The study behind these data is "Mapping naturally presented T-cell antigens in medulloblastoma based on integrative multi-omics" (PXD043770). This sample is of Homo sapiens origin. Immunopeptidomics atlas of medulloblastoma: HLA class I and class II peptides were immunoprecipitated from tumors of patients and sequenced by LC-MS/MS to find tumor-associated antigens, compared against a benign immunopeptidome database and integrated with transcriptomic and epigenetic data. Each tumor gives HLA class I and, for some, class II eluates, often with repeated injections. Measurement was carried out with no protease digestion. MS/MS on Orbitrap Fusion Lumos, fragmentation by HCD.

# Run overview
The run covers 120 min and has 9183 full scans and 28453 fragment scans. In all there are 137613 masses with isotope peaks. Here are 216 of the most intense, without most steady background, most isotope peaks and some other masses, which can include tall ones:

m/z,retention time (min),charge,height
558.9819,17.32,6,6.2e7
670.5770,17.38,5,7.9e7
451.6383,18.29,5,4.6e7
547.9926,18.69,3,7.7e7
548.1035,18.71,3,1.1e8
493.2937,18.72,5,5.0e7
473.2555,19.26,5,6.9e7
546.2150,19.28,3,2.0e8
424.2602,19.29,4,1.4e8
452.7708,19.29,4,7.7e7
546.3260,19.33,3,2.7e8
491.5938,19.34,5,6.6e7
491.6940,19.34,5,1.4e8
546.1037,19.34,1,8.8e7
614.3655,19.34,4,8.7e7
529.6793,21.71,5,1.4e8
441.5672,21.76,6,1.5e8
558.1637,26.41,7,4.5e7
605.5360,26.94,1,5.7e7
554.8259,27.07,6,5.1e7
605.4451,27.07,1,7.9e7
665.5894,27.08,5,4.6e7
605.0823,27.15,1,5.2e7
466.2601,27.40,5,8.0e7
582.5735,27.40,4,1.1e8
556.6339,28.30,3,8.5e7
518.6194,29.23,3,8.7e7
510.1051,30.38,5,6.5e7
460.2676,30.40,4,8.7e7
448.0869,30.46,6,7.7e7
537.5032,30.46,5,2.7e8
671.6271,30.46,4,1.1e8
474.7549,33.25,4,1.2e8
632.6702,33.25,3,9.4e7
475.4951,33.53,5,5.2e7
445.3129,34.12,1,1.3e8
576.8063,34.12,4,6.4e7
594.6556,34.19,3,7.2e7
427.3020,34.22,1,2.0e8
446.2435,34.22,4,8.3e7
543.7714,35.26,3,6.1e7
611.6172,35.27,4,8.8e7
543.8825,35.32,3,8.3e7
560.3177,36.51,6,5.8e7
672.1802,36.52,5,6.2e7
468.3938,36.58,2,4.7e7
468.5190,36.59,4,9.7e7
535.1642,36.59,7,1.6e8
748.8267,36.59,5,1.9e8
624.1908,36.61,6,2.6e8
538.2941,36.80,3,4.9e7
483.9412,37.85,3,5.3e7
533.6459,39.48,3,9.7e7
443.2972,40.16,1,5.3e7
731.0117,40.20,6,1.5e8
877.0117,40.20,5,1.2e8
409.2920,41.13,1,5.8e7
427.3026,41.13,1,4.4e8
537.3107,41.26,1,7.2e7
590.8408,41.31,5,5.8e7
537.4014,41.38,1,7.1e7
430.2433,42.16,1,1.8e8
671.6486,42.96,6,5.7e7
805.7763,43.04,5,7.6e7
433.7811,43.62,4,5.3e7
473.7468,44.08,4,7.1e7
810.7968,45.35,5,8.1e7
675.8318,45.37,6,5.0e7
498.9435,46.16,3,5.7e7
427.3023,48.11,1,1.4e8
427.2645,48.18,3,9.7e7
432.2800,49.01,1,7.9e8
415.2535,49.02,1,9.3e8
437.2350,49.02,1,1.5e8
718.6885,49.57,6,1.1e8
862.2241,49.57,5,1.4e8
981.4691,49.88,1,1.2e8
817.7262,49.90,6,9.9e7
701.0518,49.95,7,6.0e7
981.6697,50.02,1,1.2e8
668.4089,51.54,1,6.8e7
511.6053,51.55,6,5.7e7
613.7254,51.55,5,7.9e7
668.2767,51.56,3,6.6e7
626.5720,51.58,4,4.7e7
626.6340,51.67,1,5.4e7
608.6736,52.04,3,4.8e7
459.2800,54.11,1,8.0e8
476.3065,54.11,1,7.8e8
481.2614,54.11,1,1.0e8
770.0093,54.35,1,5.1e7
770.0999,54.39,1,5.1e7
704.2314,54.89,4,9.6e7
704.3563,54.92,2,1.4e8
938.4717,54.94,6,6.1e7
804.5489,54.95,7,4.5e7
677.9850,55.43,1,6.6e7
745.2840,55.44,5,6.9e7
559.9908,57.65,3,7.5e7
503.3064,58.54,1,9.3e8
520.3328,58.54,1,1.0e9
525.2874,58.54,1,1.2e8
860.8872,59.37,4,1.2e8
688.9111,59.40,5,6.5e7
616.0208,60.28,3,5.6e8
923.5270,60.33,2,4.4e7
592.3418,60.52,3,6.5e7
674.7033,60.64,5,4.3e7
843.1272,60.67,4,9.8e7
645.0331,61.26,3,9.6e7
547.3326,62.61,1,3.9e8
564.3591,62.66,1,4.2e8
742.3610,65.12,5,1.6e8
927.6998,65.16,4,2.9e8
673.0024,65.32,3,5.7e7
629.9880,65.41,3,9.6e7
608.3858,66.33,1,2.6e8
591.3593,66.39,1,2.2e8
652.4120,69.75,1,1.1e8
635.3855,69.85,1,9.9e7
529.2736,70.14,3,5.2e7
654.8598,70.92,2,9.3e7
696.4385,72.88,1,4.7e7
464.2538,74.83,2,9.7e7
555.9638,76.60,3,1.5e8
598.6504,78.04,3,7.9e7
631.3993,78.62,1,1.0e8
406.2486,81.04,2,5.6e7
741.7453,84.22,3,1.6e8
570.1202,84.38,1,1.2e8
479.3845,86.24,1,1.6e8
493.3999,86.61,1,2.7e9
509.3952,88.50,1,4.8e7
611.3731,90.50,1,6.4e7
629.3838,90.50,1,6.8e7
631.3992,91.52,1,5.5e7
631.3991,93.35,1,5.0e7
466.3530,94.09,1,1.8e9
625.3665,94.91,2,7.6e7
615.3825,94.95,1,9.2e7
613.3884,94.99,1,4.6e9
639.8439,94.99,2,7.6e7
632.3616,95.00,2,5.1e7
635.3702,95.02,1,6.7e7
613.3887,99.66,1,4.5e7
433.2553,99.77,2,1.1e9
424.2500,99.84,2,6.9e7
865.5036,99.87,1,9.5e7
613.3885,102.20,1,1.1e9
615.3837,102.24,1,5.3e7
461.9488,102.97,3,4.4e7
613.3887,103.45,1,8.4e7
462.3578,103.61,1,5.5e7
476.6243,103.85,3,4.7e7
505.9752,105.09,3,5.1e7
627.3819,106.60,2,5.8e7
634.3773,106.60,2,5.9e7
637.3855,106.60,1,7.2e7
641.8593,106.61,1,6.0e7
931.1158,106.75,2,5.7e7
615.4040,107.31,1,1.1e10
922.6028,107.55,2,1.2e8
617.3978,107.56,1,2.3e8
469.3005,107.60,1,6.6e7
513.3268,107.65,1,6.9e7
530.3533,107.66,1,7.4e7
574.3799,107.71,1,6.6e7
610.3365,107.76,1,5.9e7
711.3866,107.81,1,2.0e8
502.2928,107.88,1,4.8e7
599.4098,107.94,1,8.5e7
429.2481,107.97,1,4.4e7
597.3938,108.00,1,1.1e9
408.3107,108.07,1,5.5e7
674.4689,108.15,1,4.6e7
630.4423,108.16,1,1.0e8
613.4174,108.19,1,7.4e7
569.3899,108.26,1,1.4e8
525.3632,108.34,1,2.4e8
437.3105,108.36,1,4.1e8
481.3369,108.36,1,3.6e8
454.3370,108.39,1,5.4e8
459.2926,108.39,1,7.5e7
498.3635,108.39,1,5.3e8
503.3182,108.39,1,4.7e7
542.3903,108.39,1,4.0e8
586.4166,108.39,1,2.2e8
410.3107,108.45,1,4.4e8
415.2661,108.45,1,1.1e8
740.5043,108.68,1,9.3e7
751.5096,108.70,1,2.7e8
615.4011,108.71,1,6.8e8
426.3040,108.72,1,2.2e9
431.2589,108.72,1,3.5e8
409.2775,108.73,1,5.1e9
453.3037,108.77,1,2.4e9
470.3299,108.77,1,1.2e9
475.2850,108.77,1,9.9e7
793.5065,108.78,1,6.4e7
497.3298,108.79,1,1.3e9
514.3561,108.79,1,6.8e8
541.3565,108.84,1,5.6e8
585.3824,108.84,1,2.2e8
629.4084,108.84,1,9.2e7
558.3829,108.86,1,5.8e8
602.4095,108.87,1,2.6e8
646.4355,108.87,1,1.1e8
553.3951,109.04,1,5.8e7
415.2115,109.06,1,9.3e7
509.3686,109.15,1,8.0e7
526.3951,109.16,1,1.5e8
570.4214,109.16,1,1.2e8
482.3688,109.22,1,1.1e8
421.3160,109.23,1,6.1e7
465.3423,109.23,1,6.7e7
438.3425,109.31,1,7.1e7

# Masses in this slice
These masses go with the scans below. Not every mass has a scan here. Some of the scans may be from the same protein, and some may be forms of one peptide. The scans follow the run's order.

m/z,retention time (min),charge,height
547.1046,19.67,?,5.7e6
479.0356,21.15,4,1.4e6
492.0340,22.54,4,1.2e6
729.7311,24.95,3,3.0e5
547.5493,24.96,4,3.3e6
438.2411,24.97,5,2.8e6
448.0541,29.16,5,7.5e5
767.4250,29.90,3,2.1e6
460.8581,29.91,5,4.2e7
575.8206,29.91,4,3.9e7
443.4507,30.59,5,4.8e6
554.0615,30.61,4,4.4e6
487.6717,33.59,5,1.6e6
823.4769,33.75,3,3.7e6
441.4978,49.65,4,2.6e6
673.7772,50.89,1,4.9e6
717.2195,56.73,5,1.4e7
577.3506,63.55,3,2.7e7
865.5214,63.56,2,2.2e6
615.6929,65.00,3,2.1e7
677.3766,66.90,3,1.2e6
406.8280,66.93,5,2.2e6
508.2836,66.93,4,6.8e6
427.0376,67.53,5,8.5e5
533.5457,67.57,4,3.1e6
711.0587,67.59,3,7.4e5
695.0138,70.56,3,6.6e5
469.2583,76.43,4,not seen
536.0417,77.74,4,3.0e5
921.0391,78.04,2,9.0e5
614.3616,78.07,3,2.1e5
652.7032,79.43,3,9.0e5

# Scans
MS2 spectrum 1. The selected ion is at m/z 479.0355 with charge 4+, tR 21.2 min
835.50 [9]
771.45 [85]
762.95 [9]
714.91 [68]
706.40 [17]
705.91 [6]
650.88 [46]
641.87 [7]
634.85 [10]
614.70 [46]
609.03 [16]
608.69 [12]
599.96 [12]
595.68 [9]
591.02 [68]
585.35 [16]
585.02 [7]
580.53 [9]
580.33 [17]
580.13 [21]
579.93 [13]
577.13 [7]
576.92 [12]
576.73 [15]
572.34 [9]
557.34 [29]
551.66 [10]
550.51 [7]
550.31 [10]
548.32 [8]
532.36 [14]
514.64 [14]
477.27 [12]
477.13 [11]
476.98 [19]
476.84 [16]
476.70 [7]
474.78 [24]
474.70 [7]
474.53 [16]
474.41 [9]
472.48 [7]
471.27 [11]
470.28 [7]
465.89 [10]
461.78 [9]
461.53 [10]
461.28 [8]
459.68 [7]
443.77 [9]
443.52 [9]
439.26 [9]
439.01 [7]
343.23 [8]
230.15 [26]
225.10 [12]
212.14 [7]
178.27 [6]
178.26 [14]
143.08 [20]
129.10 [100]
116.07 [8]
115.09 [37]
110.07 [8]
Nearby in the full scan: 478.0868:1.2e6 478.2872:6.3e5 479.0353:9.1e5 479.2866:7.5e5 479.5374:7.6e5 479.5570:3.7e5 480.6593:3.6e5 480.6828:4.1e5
Leading candidate: AATKIQASFRGHITRKK (confident, 99%)
Fragment annotation:
mz,ion
129.10,y1-18
771.45,y13^2+
591.02,y15^3+
714.91,y12^2+
614.70,y16^3+
650.88,y11^2+
115.09,a2
557.34,y14^3+
230.15,int. TK
474.78,parent-17^4+
143.08,b2
706.40,y12-17^2+
474.53,parent-18^4+
514.64,y13^3+
532.36,y4
634.85,b12^2+
461.53,y16^4+ M+1
762.95,y13-17^2+
461.78,y16^4+ M+2
443.52,y15^4+
443.77,y15^4+ M+1
835.50,y14^2+
461.28,y16^4+
343.23,int. TKI
110.07,imm. H
212.14,int. TK-18
705.91,y12-18^2+

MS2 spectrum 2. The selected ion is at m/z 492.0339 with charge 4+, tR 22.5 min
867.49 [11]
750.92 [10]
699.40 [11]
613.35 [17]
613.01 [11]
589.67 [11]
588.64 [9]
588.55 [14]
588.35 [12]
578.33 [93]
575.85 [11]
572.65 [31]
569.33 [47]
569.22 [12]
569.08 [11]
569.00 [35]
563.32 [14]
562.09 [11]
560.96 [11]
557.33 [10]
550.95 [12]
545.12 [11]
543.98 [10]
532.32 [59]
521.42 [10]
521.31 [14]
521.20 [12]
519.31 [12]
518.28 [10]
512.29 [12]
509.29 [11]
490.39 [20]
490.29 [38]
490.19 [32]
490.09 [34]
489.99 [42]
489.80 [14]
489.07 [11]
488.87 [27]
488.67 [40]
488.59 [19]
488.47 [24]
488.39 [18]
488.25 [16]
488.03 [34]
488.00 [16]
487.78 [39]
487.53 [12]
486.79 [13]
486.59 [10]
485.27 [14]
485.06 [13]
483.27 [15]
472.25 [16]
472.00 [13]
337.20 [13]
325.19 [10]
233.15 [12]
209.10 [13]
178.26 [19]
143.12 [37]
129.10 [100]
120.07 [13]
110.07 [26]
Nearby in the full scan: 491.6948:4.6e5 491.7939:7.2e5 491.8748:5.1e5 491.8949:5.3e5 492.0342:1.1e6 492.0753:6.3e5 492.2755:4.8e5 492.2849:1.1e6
Leading candidate: KAHKAATKIQASFRGHIT (probable, 90%)
Fragment annotation:
mz,ion
578.33,b16^3+
487.78,parent-17^4+
488.03,parent-17^4+ M+1
110.07,imm. H
613.35,y17^3+ M+1
120.07,y1
337.20,b3
233.15,y2
487.53,parent-18^4+
519.31,b5-17
613.01,y17^3+
750.92,y14^2+

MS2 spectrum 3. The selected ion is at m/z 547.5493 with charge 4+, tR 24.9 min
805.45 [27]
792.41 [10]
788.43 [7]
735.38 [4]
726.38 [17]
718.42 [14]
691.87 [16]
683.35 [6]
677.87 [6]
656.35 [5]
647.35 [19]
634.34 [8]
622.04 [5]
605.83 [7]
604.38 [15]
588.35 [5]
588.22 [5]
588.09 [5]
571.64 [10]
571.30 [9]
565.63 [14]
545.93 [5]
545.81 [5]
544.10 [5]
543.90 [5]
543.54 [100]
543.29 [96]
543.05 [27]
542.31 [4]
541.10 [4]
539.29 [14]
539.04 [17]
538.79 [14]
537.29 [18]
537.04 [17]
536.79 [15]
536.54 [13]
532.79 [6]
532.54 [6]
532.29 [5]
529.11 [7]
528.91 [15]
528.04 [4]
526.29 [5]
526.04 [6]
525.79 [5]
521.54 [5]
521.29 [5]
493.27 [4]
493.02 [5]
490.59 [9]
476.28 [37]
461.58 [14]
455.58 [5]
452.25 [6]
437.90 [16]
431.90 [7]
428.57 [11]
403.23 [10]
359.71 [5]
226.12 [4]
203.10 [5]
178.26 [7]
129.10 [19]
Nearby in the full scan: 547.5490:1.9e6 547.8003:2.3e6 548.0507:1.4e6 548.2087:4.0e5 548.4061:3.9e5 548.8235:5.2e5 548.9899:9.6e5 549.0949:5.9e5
Leading candidate: TYRRRLSYNTASNKTRLS (probable, 90%)
Fragment annotation:
mz,ion
543.54,parent-17^4+ M+1
543.29,parent-17^4+
476.28,y4
805.45,y7
543.05,parent-18^4+
647.35,b10-18^2+
726.38,b12-18^2+
437.90,b10^3+
691.87,b11^2+
604.38,y5
718.42,y6
461.58,b11^3+
571.64,b14^3+ M+1
403.23,y7^2+
792.41,b13^2+
490.59,b12^3+
571.30,b14^3+
605.83,b9^2+
788.43,y7-17
683.35,b11-17^2+
656.35,b10^2+
359.71,y6^2+
735.38,b12^2+

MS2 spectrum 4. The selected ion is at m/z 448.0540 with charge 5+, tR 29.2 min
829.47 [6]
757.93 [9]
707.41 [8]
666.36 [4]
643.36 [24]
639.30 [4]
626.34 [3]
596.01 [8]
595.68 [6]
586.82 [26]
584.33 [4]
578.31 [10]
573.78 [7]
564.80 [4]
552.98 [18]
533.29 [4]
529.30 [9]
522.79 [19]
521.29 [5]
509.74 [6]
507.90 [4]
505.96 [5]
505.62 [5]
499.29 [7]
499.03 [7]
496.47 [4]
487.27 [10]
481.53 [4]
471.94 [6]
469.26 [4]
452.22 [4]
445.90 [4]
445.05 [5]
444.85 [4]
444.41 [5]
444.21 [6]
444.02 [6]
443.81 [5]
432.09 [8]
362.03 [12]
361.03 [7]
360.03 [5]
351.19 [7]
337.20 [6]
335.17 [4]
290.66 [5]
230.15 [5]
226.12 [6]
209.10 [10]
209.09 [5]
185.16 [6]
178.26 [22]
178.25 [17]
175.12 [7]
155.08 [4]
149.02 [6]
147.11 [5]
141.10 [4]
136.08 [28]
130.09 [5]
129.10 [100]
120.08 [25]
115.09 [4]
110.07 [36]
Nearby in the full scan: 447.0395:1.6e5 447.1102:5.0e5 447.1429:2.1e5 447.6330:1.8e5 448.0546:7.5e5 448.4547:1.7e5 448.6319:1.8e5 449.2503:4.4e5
Leading candidate: DKAHKAATKIQASFRGHITR (confident, 99%)
Fragment annotation:
mz,ion
110.07,imm. H
586.82,y10^2+
120.08,imm. F
643.36,y11^2+
522.79,y9^2+
552.98,y15^3+
487.27,y8^2+
578.31,y10-17^2+
529.30,y14^3+
757.93,y13^2+
707.41,y12^2+
596.01,y16^3+ M+1
351.19,int. RGH
175.12,y1
226.12,b2-18
337.20,int. KAH
595.68,y16^3+
471.94,y12^3+
290.66,b5^2+
505.96,y13^3+ M+1
505.62,y13^3+
452.22,b4

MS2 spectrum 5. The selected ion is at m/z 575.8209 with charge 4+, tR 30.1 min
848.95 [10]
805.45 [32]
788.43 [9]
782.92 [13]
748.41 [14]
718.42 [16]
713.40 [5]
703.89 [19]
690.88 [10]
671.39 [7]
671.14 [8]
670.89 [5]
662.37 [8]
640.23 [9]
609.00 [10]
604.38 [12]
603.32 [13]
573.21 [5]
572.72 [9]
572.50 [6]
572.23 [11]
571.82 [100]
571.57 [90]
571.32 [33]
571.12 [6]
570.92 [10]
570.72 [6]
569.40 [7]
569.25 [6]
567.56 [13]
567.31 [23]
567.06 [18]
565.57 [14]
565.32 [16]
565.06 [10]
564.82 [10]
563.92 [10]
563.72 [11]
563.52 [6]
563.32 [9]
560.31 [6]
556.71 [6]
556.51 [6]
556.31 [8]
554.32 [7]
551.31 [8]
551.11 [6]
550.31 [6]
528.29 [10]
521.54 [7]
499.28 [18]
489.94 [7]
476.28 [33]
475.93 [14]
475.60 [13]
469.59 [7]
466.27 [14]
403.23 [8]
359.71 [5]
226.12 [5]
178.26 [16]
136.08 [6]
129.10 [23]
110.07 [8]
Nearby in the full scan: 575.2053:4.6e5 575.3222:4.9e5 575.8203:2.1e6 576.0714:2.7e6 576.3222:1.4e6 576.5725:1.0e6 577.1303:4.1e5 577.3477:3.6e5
Relative to scan 3, the neutral mass is about 113.09 Da heavier. Shared peaks include scan 3's y4, y5, y6, y6^2+, y7 and y7^2+. Shifted by that mass, divided by the ion's charge: that scan's b9^2+ to 662.37 (b10^2+ here), b10^3+ to 475.60 (b11^3+ here), b11^2+ to 748.41 (b12^2+ here), b11^3+ to 499.28 (b12^3+ here), b12^3+ to 528.29 (b13^3+ here).
Leading candidate: LTYRRRLSYNTASNKTRLS (probable, 90%)
Fragment annotation:
mz,ion
571.82,parent-17^4+ M+1
571.57,parent-17^4+
571.32,parent-18^4+
476.28,y4
805.45,y7
703.89,b11-18^2+
499.28,b12^3+
718.42,y6
748.41,b12^2+
475.93,b11^3+ M+1
475.60,b11^3+
782.92,b13-18^2+
604.38,y5
609.00,b15^3+
528.29,b13^3+
848.95,b14^2+
788.43,y7-17
662.37,b10^2+
403.23,y7^2+
136.08,imm. Y
359.71,y6^2+

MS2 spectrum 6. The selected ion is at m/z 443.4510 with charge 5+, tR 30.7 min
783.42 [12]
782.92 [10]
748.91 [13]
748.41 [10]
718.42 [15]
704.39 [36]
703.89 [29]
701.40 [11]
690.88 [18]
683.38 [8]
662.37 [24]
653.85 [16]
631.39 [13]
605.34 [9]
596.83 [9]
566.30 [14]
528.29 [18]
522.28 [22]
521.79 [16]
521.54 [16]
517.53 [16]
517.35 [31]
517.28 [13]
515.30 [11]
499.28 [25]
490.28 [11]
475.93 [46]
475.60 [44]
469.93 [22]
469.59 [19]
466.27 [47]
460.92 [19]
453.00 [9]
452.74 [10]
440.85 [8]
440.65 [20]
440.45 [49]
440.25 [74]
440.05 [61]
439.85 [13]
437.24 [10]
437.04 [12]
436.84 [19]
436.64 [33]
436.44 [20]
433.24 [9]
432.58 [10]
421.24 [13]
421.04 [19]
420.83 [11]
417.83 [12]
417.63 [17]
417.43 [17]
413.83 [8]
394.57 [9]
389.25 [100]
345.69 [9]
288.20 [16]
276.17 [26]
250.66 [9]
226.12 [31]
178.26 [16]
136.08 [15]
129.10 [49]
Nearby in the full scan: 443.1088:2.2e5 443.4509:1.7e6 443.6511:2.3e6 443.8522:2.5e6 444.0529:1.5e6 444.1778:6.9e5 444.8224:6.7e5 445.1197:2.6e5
Compared with scan 5, the neutral mass is about 87.04 Da lighter. Shared peaks include scan 5's b10^2+, b11^3+, b12^2+, b12^3+ and b13^3+. Moved by the same mass: that scan's y4 to 389.25 (y3 here), y5 to 517.35 (y4 here), y6 to 631.39 (y5 here), y7 to 718.42 (y6 here).
Leading candidate: LTYRRRLSYNTASNKTRL (probable, 90%)
Fragment annotation:
mz,ion
389.25,y3
440.25,parent-17^5+ M+1
440.05,parent-17^5+
440.45,parent-17^5+ M+2
475.93,b11^3+ M+1
475.60,b11^3+
704.39,b11-18^2+ M+1
517.35,y4
703.89,b11-18^2+
499.28,b12^3+
662.37,b10^2+
440.65,parent-17^5+ M+3
421.04,y17^5+ M+1
528.29,b13^3+
653.85,b10-17^2+
288.20,y2
718.42,y6
136.08,imm. Y
566.30,b14^3+
439.85,parent-18^5+
748.91,b12^2+ M+1
421.24,y17^5+ M+2
517.28,b4-17
631.39,y5
783.42,b13-17^2+
420.83,y17^5+
701.40,y6-17
515.30,b8-17^2+
748.41,b12^2+
782.92,b13-18^2+
437.24,y8-17^2+
250.66,y4-17^2+
596.83,b9-17^2+
605.34,b9^2+

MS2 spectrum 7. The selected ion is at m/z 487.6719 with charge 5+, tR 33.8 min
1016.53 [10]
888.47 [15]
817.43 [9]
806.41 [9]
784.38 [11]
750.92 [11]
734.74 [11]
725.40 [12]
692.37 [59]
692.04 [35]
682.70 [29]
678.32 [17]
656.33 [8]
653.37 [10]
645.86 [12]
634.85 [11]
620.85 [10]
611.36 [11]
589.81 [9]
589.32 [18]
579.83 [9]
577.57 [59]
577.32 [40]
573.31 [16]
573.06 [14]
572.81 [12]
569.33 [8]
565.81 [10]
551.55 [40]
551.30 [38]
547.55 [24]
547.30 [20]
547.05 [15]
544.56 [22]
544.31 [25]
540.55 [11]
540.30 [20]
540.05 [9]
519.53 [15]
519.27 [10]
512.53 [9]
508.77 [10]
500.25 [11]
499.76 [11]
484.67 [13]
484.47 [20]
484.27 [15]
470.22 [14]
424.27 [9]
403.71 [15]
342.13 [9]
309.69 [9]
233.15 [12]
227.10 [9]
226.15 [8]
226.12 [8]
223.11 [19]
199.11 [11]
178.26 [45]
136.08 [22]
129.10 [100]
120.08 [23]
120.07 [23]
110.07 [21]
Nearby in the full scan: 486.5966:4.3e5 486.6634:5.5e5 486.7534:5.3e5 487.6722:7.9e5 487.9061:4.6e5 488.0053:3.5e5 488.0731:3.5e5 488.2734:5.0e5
Compared with scan 2, this peptide measures about 469.22 Da heavier. Recurring here: scan 2's y1, y2 and y14^2+. Shifted by that mass, divided by the ion's charge: scan 2's b16^3+ to 734.74 (b20^3+ here).
Leading candidate: KPEDKAHKAATKIQASFRGHIT (confident, 99%)
Fragment annotation:
mz,ion
120.08,imm. F
120.07,y1
110.07,imm. H
484.47,parent-17^5+ M+1
589.32,b11^2+
678.32,int. PEDKAH
403.71,b7^2+
888.47,y8
484.27,parent-17^5+
470.22,b4
484.67,parent-17^5+ M+2
233.15,y2
499.76,y9-18^2+
500.25,y9-17^2+
750.92,y14^2+
734.74,b20^3+
508.77,y9^2+
653.37,b12^2+
1016.53,y9
817.43,y7
227.10,b4-17^2+
342.13,int. PED
226.15,b2

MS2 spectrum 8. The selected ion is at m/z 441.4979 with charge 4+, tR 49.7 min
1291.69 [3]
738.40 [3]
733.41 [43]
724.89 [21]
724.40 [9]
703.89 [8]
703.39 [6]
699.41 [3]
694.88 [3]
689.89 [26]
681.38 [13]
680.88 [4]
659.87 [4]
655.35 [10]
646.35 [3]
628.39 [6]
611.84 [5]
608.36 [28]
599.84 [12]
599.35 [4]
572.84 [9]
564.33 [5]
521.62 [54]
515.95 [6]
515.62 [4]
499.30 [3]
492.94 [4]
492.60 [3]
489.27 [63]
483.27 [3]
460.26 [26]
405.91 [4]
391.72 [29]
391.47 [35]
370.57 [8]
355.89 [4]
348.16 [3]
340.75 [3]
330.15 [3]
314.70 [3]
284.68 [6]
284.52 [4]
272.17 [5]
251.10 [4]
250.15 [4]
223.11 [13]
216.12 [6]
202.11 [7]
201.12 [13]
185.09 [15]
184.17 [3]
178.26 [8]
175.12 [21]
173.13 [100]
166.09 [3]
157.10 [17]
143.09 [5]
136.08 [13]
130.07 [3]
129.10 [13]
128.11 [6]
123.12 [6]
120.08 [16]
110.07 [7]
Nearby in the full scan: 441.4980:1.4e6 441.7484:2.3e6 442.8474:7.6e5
Leading candidate: SIPSYAFNRVPSLRR (confident, 99%)
Fragment annotation:
mz,ion
173.13,a2
489.27,y12^3+
521.62,y13^3+
733.41,y12^2+
391.47,y13^4+
391.72,y13^4+ M+1
608.36,y10^2+
460.26,y11^3+
689.89,y11^2+
724.89,y12-17^2+
175.12,y1
157.10,int. PS-28
120.08,imm. F
185.09,int. PS
136.08,imm. Y
681.38,y11-17^2+
201.12,b2
223.11,int. SY-28
599.84,y10-17^2+
724.40,y12-18^2+
572.84,y9^2+
628.39,y5
564.33,y9-17^2+
251.10,int. SY
680.88,y11-18^2+
405.91,y10^3+
599.35,y10-18^2+
499.30,y8^2+
314.70,y5^2+
330.15,int. PSY-18
348.16,int. PSY

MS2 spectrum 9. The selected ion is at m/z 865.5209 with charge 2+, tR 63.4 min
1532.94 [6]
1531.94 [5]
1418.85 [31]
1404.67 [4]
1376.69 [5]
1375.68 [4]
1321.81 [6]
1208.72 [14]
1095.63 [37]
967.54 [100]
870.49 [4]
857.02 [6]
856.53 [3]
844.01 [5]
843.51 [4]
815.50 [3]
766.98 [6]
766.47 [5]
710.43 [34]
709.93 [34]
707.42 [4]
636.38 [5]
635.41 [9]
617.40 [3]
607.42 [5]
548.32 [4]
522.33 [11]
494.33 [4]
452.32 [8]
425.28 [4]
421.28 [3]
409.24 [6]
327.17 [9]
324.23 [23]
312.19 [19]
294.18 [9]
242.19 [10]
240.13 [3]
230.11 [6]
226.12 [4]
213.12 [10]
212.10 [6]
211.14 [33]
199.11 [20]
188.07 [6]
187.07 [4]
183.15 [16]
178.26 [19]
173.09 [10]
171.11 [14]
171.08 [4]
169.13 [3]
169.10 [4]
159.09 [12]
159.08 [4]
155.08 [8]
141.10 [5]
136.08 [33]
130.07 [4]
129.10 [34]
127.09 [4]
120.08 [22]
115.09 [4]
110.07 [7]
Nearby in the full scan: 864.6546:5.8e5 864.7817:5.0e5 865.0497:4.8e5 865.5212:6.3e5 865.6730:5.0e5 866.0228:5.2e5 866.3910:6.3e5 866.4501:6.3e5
Leading candidate: TPLPLIKPYAGPRLPP (confident, 99%)
Fragment annotation:
mz,ion
967.54,y9
1095.63,y10
710.43,y13^2+ M+1
709.93,y13^2+
136.08,imm. Y
211.14,int. PL
1418.85,y13
324.23,int. LPL
199.11,b2
312.19,b3
183.15,int. PL-28
1208.72,y11
171.11,a2
522.33,b5
213.12,y2
242.19,int. IK
635.41,b6
294.18,b3-18
155.08,int. GP
452.32,int. PLIK
1532.94,y14 M+1
409.24,b4
766.98,y14^2+ M+1
1321.81,y12
1531.94,y14
766.47,y14^2+
607.42,a6
636.38,y6
707.42,y7
127.09,int. GP-28
494.33,a5
226.12,int. AGP
548.32,y10^2+
421.28,int. PLPL
617.40,b6-18

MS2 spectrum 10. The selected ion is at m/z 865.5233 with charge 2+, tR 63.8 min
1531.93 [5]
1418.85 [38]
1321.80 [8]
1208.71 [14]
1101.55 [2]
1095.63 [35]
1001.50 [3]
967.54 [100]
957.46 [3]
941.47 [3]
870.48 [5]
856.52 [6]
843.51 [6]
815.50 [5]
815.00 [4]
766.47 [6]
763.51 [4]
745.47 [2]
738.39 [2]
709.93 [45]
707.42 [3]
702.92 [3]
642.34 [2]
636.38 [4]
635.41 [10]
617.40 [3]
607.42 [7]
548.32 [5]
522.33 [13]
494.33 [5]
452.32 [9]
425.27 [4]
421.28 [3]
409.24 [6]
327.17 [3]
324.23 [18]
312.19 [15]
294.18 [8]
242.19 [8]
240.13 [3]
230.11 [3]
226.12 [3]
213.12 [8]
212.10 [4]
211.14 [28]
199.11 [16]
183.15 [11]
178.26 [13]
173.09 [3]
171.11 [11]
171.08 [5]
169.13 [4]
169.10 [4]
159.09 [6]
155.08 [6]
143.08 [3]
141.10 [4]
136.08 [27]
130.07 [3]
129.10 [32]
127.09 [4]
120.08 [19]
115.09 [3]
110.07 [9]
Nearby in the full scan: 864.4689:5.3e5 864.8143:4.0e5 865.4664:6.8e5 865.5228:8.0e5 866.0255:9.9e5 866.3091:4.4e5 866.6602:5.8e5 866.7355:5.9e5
Same precursor as scan 9 and at about the same time. The peaks in common include that scan's y10, y10^2+, y11, y12, y13, y13^2+, y14 and y14^2+.
Leading candidate: TPLPLIKPYAGPRLPP (confident, 99%)
Fragment annotation:
mz,ion
967.54,y9
709.93,y13^2+
1418.85,y13
1095.63,y10
211.14,int. PL
136.08,imm. Y
324.23,int. LPL
199.11,b2
312.19,b3
1208.71,y11
522.33,b5
183.15,int. PL-28
171.11,a2
635.41,b6
452.32,int. PLIK
213.12,y2
242.19,int. IK
294.18,b3-18
1321.80,y12
607.42,a6
155.08,int. GP
766.47,y14^2+
409.24,b4
856.52,parent-18^2+
815.50,y15^2+ M+1
870.48,y8
1531.93,y14
548.32,y10^2+
494.33,a5
815.00,y15^2+
127.09,int. GP-28
763.51,b7
421.28,int. PLPL
617.40,b6-18
226.12,int. AGP
707.42,y7
702.92,b13^2+
642.34,int. PYAGPR

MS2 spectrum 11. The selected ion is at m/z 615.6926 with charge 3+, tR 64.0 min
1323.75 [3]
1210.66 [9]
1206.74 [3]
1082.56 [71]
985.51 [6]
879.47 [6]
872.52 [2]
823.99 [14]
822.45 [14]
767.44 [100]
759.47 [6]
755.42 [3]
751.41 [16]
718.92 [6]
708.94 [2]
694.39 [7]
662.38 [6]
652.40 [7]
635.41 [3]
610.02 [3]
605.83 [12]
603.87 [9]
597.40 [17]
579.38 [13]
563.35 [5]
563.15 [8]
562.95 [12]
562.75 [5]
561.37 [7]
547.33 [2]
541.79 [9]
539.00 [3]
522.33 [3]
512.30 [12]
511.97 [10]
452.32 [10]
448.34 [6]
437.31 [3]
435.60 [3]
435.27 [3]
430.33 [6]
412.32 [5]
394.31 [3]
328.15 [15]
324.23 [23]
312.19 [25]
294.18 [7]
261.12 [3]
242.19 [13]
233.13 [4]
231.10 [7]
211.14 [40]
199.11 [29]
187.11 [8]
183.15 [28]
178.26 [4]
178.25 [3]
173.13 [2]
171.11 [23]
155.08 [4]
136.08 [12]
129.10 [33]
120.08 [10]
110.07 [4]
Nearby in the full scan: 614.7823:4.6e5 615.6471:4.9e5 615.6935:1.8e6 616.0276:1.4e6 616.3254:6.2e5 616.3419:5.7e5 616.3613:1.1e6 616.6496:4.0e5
Relative to scan 10, this peptide measures about 115.02 Da heavier. Recurring here: that scan's b2, b3, b5 and b6. Moved by the same mass: scan 10's y2 to 328.15 (y3 here), y7 to 822.45 (y8 here), y8 to 985.51 (y9 here), y9 to 1082.56 (y10 here), y10 to 1210.66 (y11 here).
Leading candidate: TPLPLIKPYAGPRLPPD (confident, 99%)
Fragment annotation:
mz,ion
767.44,y14^2+
1082.56,y10
211.14,int. PL
199.11,b2
183.15,int. PL-28
312.19,b3
324.23,int. LPL
171.11,a2
751.41,y7
328.15,y3
823.99,y15^2+
822.45,y8
242.19,int. IK
136.08,imm. Y
605.83,y11^2+
512.30,y14^3+ M+1
511.97,y14^3+
452.32,int. PLIK
541.79,y10^2+
1210.66,y11
294.18,b3-18
231.10,y2
694.39,y6
662.38,y12^2+
985.51,y9
718.92,y13^2+
759.47,b14^2+
155.08,int. GP
233.13,int. PY-28
261.12,int. PY
522.33,b5
437.31,int. LPLI
1323.75,y12
610.02,parent-17^3+
635.41,b6
872.52,y16^2+

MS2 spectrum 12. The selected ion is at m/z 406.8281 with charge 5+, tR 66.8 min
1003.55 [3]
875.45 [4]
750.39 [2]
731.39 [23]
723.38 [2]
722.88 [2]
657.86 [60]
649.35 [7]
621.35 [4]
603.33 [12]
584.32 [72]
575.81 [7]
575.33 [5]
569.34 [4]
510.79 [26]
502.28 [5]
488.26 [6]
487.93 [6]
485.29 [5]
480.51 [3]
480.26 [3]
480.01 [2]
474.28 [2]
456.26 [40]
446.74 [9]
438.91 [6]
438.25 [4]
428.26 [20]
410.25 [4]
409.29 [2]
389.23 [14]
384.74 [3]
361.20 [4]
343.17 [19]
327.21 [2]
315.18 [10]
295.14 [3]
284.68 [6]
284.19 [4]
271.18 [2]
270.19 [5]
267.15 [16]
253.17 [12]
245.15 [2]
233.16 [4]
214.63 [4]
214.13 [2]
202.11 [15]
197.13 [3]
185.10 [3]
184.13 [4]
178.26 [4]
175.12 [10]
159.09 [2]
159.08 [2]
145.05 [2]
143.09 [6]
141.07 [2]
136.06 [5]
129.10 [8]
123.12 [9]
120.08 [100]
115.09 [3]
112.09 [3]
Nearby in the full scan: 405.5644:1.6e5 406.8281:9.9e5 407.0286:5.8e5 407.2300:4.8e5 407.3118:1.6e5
Leading candidate: IRGEIFFFKDRFIWR (confident, 99%)
Fragment annotation:
mz,ion
120.08,imm. F
584.32,y8^2+
657.86,y9^2+
456.26,b4
510.79,y7^2+
731.39,y10^2+
428.26,a4
343.17,int. RGE
267.15,int. FF-28
389.23,y5^2+
253.17,b2-17
175.12,y1
446.74,y6^2+
575.81,y8-17^2+
649.35,y9-17^2+
438.91,y9^3+
488.26,y10^3+ M+1
487.93,y10^3+
502.28,y7-17^2+
270.19,b2
875.45,y6-17
361.20,y2
621.35,y4
438.25,b4-18
569.34,b5
295.14,int. FF
1003.55,y7-17
112.09,imm. R-17
159.09,imm. W
214.13,int. RG
327.21,b3
474.28,y3
723.38,y10-17^2+ M+1
722.88,y10-17^2+

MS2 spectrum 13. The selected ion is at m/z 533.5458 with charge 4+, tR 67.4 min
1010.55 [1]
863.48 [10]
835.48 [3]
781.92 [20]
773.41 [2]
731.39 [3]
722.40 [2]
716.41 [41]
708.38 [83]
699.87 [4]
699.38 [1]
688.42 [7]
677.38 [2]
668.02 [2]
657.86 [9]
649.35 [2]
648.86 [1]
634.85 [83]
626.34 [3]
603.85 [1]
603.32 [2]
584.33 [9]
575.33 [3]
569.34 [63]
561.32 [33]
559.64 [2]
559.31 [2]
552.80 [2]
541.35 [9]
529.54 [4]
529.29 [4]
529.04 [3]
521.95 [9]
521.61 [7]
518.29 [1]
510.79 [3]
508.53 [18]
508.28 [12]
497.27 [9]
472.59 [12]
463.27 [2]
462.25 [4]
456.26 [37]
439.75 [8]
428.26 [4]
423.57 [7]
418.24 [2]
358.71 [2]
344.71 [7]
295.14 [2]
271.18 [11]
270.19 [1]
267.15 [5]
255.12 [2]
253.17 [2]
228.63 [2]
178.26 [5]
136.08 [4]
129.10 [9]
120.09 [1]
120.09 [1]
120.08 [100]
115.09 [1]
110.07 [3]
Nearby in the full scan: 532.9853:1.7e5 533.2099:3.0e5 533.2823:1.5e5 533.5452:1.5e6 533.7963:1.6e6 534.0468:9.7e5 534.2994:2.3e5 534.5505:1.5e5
Compared with scan 12, the neutral mass is about 101.05 Da heavier. The peaks in common include that scan's b2, b4 and b5. Shifted by that mass, divided by the ion's charge: scan 12's y2 to 462.25 (y3 here), y3 to 575.33 (y4 here), y4 to 722.40 (y5 here), y5^2+ to 439.75 (y6^2+ here), y6^2+ to 497.27 (y7^2+ here).
Leading candidate: IRGEIFFFKDRFIWRT (confident, 99%)
Fragment annotation:
mz,ion
120.08,imm. F
634.85,y9^2+
708.38,y10^2+
569.34,b5
716.41,b6
456.26,b4
561.32,y8^2+
781.92,y11^2+
472.59,y10^3+
863.48,b7
541.35,a5
521.95,y11^3+ M+1
497.27,y7^2+
439.75,y6^2+
688.42,a6
521.61,y11^3+
423.57,y9^3+
267.15,int. FF-28
529.29,parent-17^4+
699.87,y10-17^2+
529.54,parent-17^4+ M+1
462.25,y3
428.26,a4
835.48,a7
626.34,y9-17^2+
575.33,y4
529.04,parent-18^4+
253.17,b2-17
228.63,b4^2+
722.40,y5
358.71,b6^2+
552.80,y8-17^2+
295.14,int. FF
559.64,y12^3+ M+1
559.31,y12^3+
773.41,y11-17^2+
1010.55,b8
699.38,b6-17
270.19,b2

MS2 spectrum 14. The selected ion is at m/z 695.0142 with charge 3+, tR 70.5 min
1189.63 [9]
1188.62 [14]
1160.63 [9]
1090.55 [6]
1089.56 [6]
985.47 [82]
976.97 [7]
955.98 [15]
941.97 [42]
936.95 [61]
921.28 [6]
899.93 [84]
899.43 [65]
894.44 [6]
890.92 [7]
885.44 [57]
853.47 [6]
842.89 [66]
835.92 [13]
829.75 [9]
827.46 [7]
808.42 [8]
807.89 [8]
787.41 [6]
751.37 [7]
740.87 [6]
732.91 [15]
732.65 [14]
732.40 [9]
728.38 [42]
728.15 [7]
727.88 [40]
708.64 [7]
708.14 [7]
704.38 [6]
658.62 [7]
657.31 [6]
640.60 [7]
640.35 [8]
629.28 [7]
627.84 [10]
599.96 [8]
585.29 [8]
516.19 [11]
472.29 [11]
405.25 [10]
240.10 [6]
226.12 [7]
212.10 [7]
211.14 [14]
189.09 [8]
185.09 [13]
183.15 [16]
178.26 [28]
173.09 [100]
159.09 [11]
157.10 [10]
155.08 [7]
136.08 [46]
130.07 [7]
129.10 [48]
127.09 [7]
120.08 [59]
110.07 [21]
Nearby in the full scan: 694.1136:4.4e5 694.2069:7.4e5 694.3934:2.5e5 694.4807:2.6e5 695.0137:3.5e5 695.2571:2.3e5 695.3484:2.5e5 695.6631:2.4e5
Leading candidate: IPSDTDFRIYRDFGNIPG (probable, 90%)
Fragment annotation:
mz,ion
173.09,y2
899.93,b15^2+ M+1
985.47,y17^2+
899.43,b15^2+
936.95,y16^2+
120.08,imm. F
136.08,imm. Y
728.38,y12^2+ M+1
727.88,y12^2+
183.15,a2
955.98,b16^2+
211.14,b2
185.09,int. PS
835.92,y14^2+
516.19,int. PSDTD
157.10,int. PS-28
890.92,b15-17^2+
629.28,b6
155.08,y2-18
976.97,y17-17^2+
657.31,y17^3+

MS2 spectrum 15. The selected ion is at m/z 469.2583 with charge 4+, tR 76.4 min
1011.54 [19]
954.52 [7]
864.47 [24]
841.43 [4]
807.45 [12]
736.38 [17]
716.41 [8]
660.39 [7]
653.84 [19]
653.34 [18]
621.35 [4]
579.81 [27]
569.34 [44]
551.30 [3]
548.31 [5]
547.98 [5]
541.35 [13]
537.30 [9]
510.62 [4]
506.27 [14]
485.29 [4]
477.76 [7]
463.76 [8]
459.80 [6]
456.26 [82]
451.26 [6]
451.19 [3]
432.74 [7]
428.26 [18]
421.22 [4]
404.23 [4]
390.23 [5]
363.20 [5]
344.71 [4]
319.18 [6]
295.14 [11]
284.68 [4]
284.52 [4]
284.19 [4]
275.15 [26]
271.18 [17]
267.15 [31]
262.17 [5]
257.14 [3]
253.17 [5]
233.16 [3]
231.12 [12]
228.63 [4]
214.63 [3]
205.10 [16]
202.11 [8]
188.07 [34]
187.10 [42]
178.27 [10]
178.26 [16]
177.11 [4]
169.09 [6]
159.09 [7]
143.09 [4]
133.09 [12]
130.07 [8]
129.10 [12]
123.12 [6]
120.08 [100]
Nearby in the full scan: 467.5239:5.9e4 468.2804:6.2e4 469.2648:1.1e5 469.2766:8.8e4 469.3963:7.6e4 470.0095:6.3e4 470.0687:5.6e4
Compared with scan 12, the neutral mass is about 156.10 Da lighter. Recurring here: that scan's b4 and b5. Moved by the same mass, divided by the ion's charge: that scan's y2 to 205.10 (y1 here), y7^2+ to 432.74 (y6^2+ here), y8^2+ to 506.27 (y7^2+ here), y9^2+ to 579.81 (y8^2+ here), y10^2+ to 653.34 (y9^2+ here).
Leading candidate: IRGEIFFFKDRFIW (confident, 99%)
Fragment annotation:
mz,ion
120.08,imm. F
456.26,b4
569.34,b5
267.15,int. FF-28
579.81,y8^2+
864.47,y6
1011.54,y7
653.84,y9^2+ M+1
428.26,a4
653.34,y9^2+
736.38,y5
205.10,y1
506.27,y7^2+
541.35,a5
295.14,int. FF
716.41,b6
432.74,y6^2+
159.09,imm. W
253.17,b2-17
621.35,y4
228.63,b4^2+

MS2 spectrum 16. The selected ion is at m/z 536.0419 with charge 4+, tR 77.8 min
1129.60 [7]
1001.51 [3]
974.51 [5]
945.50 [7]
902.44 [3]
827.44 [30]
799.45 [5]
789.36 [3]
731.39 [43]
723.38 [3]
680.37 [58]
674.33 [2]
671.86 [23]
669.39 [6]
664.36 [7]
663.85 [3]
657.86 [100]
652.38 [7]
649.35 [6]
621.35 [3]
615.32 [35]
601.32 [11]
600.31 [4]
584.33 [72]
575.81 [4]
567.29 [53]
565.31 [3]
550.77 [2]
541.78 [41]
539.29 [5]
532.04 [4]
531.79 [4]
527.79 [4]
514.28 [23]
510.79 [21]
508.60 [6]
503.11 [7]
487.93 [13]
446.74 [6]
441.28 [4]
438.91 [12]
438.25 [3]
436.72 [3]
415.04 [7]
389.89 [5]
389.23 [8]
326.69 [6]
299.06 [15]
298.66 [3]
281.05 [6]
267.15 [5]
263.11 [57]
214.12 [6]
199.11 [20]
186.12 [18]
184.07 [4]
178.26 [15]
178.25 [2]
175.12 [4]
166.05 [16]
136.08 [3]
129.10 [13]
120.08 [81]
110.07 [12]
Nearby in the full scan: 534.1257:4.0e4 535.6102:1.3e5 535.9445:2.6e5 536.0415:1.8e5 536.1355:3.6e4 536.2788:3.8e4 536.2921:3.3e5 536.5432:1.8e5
Relative to scan 12, this peptide measures about 111.03 Da heavier. Recurring here: scan 12's y5^2+, y6^2+, y7^2+, y8^2+, y9^2+, y9^3+, y10^2+ and y10^3+. Shifted by that mass: that scan's b3 to 438.25 (b4 here), b4 to 567.29 (b5 here), b5 to 680.37 (b6 here).
Leading candidate: [Gln->pyro-Glu]-QIRGEIFFFKDRFIWR (confident, 99%)
Fragment annotation:
mz,ion
657.86,y9^2+
120.08,imm. F
584.33,y8^2+
680.37,b6
567.29,b5
731.39,y10^2+
827.44,b7
510.79,y7^2+
487.93,y10^3+
438.91,y9^3+
389.23,y5^2+
652.38,a6
446.74,y6^2+
649.35,y9-17^2+
974.51,b8
799.45,a7
539.29,a5
389.89,y8^3+
175.12,y1
575.81,y8-17^2+
438.25,b4
621.35,y4

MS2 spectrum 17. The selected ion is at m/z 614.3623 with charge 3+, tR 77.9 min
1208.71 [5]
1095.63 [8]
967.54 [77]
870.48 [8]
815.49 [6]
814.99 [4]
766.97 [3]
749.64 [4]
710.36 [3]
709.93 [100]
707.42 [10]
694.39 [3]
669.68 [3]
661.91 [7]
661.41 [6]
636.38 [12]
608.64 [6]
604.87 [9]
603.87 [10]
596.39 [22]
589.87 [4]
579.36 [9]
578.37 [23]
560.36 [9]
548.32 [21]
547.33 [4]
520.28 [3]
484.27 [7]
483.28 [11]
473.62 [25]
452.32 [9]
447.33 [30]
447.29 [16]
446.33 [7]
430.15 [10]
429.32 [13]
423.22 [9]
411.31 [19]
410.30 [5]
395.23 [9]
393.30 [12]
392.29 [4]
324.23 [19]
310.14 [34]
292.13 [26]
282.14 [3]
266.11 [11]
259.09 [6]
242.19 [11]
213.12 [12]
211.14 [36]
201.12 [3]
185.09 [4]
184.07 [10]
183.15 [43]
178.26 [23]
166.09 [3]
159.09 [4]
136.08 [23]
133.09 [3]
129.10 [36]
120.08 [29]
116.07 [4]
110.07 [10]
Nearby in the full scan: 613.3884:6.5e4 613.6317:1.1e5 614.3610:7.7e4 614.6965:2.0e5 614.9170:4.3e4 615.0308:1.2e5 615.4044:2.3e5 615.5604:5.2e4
Compared with scan 10, this peptide measures about 111.03 Da heavier. Shared peaks include scan 10's y2, y7, y8, y9, y10, y10^2+, y11 and y13^2+. Moved by the same mass: scan 10's b2 to 310.14 (b3 here), b3 to 423.22 (b4 here), b4 to 520.28 (b5 here).
Leading candidate: [Gln->pyro-Glu]-QTPLPLIKPYAGPRLPP (confident, 99%)
Fragment annotation:
mz,ion
709.93,y13^2+
967.54,y9
183.15,int. PL-28
211.14,int. PL
310.14,b3
292.13,b3-18
136.08,imm. Y
548.32,y10^2+
324.23,int. LPL
213.12,y2
636.38,y6
242.19,int. IK
707.42,y7
452.32,int. PLIK
395.23,a4
579.36,y5
604.87,y11^2+
423.22,b4
1095.63,y10
870.48,y8
661.91,y12^2+ M+1
484.27,y9^2+
661.41,y12^2+
815.49,b15^2+ M+1
1208.71,y11
185.09,a2
116.07,y1
814.99,b15^2+
282.14,a3
520.28,b5

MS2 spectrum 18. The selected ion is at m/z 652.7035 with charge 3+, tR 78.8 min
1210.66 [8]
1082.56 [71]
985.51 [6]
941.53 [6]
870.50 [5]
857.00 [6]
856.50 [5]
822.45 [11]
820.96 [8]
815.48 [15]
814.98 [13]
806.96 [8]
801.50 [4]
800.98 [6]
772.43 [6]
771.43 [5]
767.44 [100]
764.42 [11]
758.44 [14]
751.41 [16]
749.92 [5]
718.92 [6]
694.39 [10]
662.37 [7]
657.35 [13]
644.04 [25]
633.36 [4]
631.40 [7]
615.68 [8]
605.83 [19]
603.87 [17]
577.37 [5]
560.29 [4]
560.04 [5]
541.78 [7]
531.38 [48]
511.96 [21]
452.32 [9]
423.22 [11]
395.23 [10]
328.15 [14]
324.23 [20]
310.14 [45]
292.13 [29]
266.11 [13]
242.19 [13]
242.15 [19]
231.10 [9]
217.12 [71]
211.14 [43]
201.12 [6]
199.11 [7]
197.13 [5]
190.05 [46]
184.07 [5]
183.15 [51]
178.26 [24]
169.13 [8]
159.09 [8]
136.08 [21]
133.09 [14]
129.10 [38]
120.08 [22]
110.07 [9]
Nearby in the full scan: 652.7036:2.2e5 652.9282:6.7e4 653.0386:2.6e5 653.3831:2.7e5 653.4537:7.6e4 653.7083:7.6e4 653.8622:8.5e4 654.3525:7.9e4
Relative to scan 17, this peptide measures about 115.02 Da heavier. The peaks in common include that scan's b3, b4 and b15^2+. Shifted by that mass: that scan's y1 to 231.10 (y2 here), y2 to 328.15 (y3 here), y5 to 694.39 (y6 here), y6 to 751.41 (y7 here), y7 to 822.45 (y8 here).
Leading candidate: [Gln->pyro-Glu]-QTPLPLIKPYAGPRLPPD (confident, 99%)
Fragment annotation:
mz,ion
767.44,y14^2+
1082.56,y10
183.15,int. PL-28
310.14,b3
211.14,int. PL
292.13,b3-18
136.08,imm. Y
324.23,int. LPL
605.83,y11^2+
751.41,y7
815.48,b15^2+ M+1
328.15,y3
758.44,b14^2+
814.98,b15^2+
242.19,int. IK
423.22,b4
822.45,y8
694.39,y6
395.23,a4
452.32,int. PLIK
231.10,y2
1210.66,y11
541.78,y10^2+
662.37,y12^2+
199.11,int. TP
718.92,y13^2+
985.51,y9
749.92,b14-17^2+
633.36,b6

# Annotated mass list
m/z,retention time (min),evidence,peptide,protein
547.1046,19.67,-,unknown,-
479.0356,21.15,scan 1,AATKIQASFRGHITRKK,GAP43
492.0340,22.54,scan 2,KAHKAATKIQASFRGHIT,GAP43
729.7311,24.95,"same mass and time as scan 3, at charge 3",TYRRRLSYNTASNKTRLS,RPL34
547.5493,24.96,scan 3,TYRRRLSYNTASNKTRLS,RPL34
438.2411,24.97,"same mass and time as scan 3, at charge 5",TYRRRLSYNTASNKTRLS,RPL34
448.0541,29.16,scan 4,DKAHKAATKIQASFRGHITR,GAP43
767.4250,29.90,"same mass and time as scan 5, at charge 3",LTYRRRLSYNTASNKTRLS,RPL34
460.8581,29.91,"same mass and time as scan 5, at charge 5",LTYRRRLSYNTASNKTRLS,RPL34
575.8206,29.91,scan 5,LTYRRRLSYNTASNKTRLS,RPL34
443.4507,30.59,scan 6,LTYRRRLSYNTASNKTRL,RPL34
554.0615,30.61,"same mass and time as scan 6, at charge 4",LTYRRRLSYNTASNKTRL,RPL34
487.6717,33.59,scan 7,KPEDKAHKAATKIQASFRGHIT,GAP43
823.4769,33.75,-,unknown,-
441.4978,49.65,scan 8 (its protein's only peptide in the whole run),SIPSYAFNRVPSLRR,LRRC4B (rests on one peptide)
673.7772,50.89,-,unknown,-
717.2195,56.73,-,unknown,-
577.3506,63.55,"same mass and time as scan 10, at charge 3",TPLPLIKPYAGPRLPP,TAF9B
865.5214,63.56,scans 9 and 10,TPLPLIKPYAGPRLPP,TAF9B
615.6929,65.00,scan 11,TPLPLIKPYAGPRLPPD,TAF9B
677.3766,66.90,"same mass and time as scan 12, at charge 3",IRGEIFFFKDRFIWR,MMP2
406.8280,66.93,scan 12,IRGEIFFFKDRFIWR,MMP2
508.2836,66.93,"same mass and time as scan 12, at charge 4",IRGEIFFFKDRFIWR,MMP2
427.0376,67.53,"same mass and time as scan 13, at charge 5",IRGEIFFFKDRFIWRT,MMP2
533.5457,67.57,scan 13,IRGEIFFFKDRFIWRT,MMP2
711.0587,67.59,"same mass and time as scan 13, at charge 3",IRGEIFFFKDRFIWRT,MMP2
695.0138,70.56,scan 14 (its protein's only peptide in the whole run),IPSDTDFRIYRDFGNIPG,ERMP1 (rests on one peptide)
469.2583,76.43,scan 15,IRGEIFFFKDRFIW,MMP2
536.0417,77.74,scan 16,[Gln->pyro-Glu]-QIRGEIFFFKDRFIWR,MMP2
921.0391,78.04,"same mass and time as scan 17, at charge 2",[Gln->pyro-Glu]-QTPLPLIKPYAGPRLPP,TAF9B
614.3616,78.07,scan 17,[Gln->pyro-Glu]-QTPLPLIKPYAGPRLPP,TAF9B
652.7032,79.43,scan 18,[Gln->pyro-Glu]-QTPLPLIKPYAGPRLPPD,TAF9B

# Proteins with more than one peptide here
- Scans 1, 2, 4 and 7: 4 peptides of Neuromodulin (GAP43, P17677). These scans cover residues 26-50 of its 238 residues.
- Scans 3, 5 and 6: 3 peptides of Large ribosomal subunit protein eL34 (RPL34, P49207). These scans cover residues 5-23 of its 117 residues.
- Scans 9, 10, 11, 17 and 18: 4 peptides of Transcription initiation factor TFIID subunit 9B (TAF9B, Q9HBM6). These scans cover residues 101-118 of its 251 residues.
- Scans 12, 13, 15 and 16: 4 peptides of 72 kDa type IV collagenase (MMP2, P08253). These scans cover residues 480-496 of its 660 residues.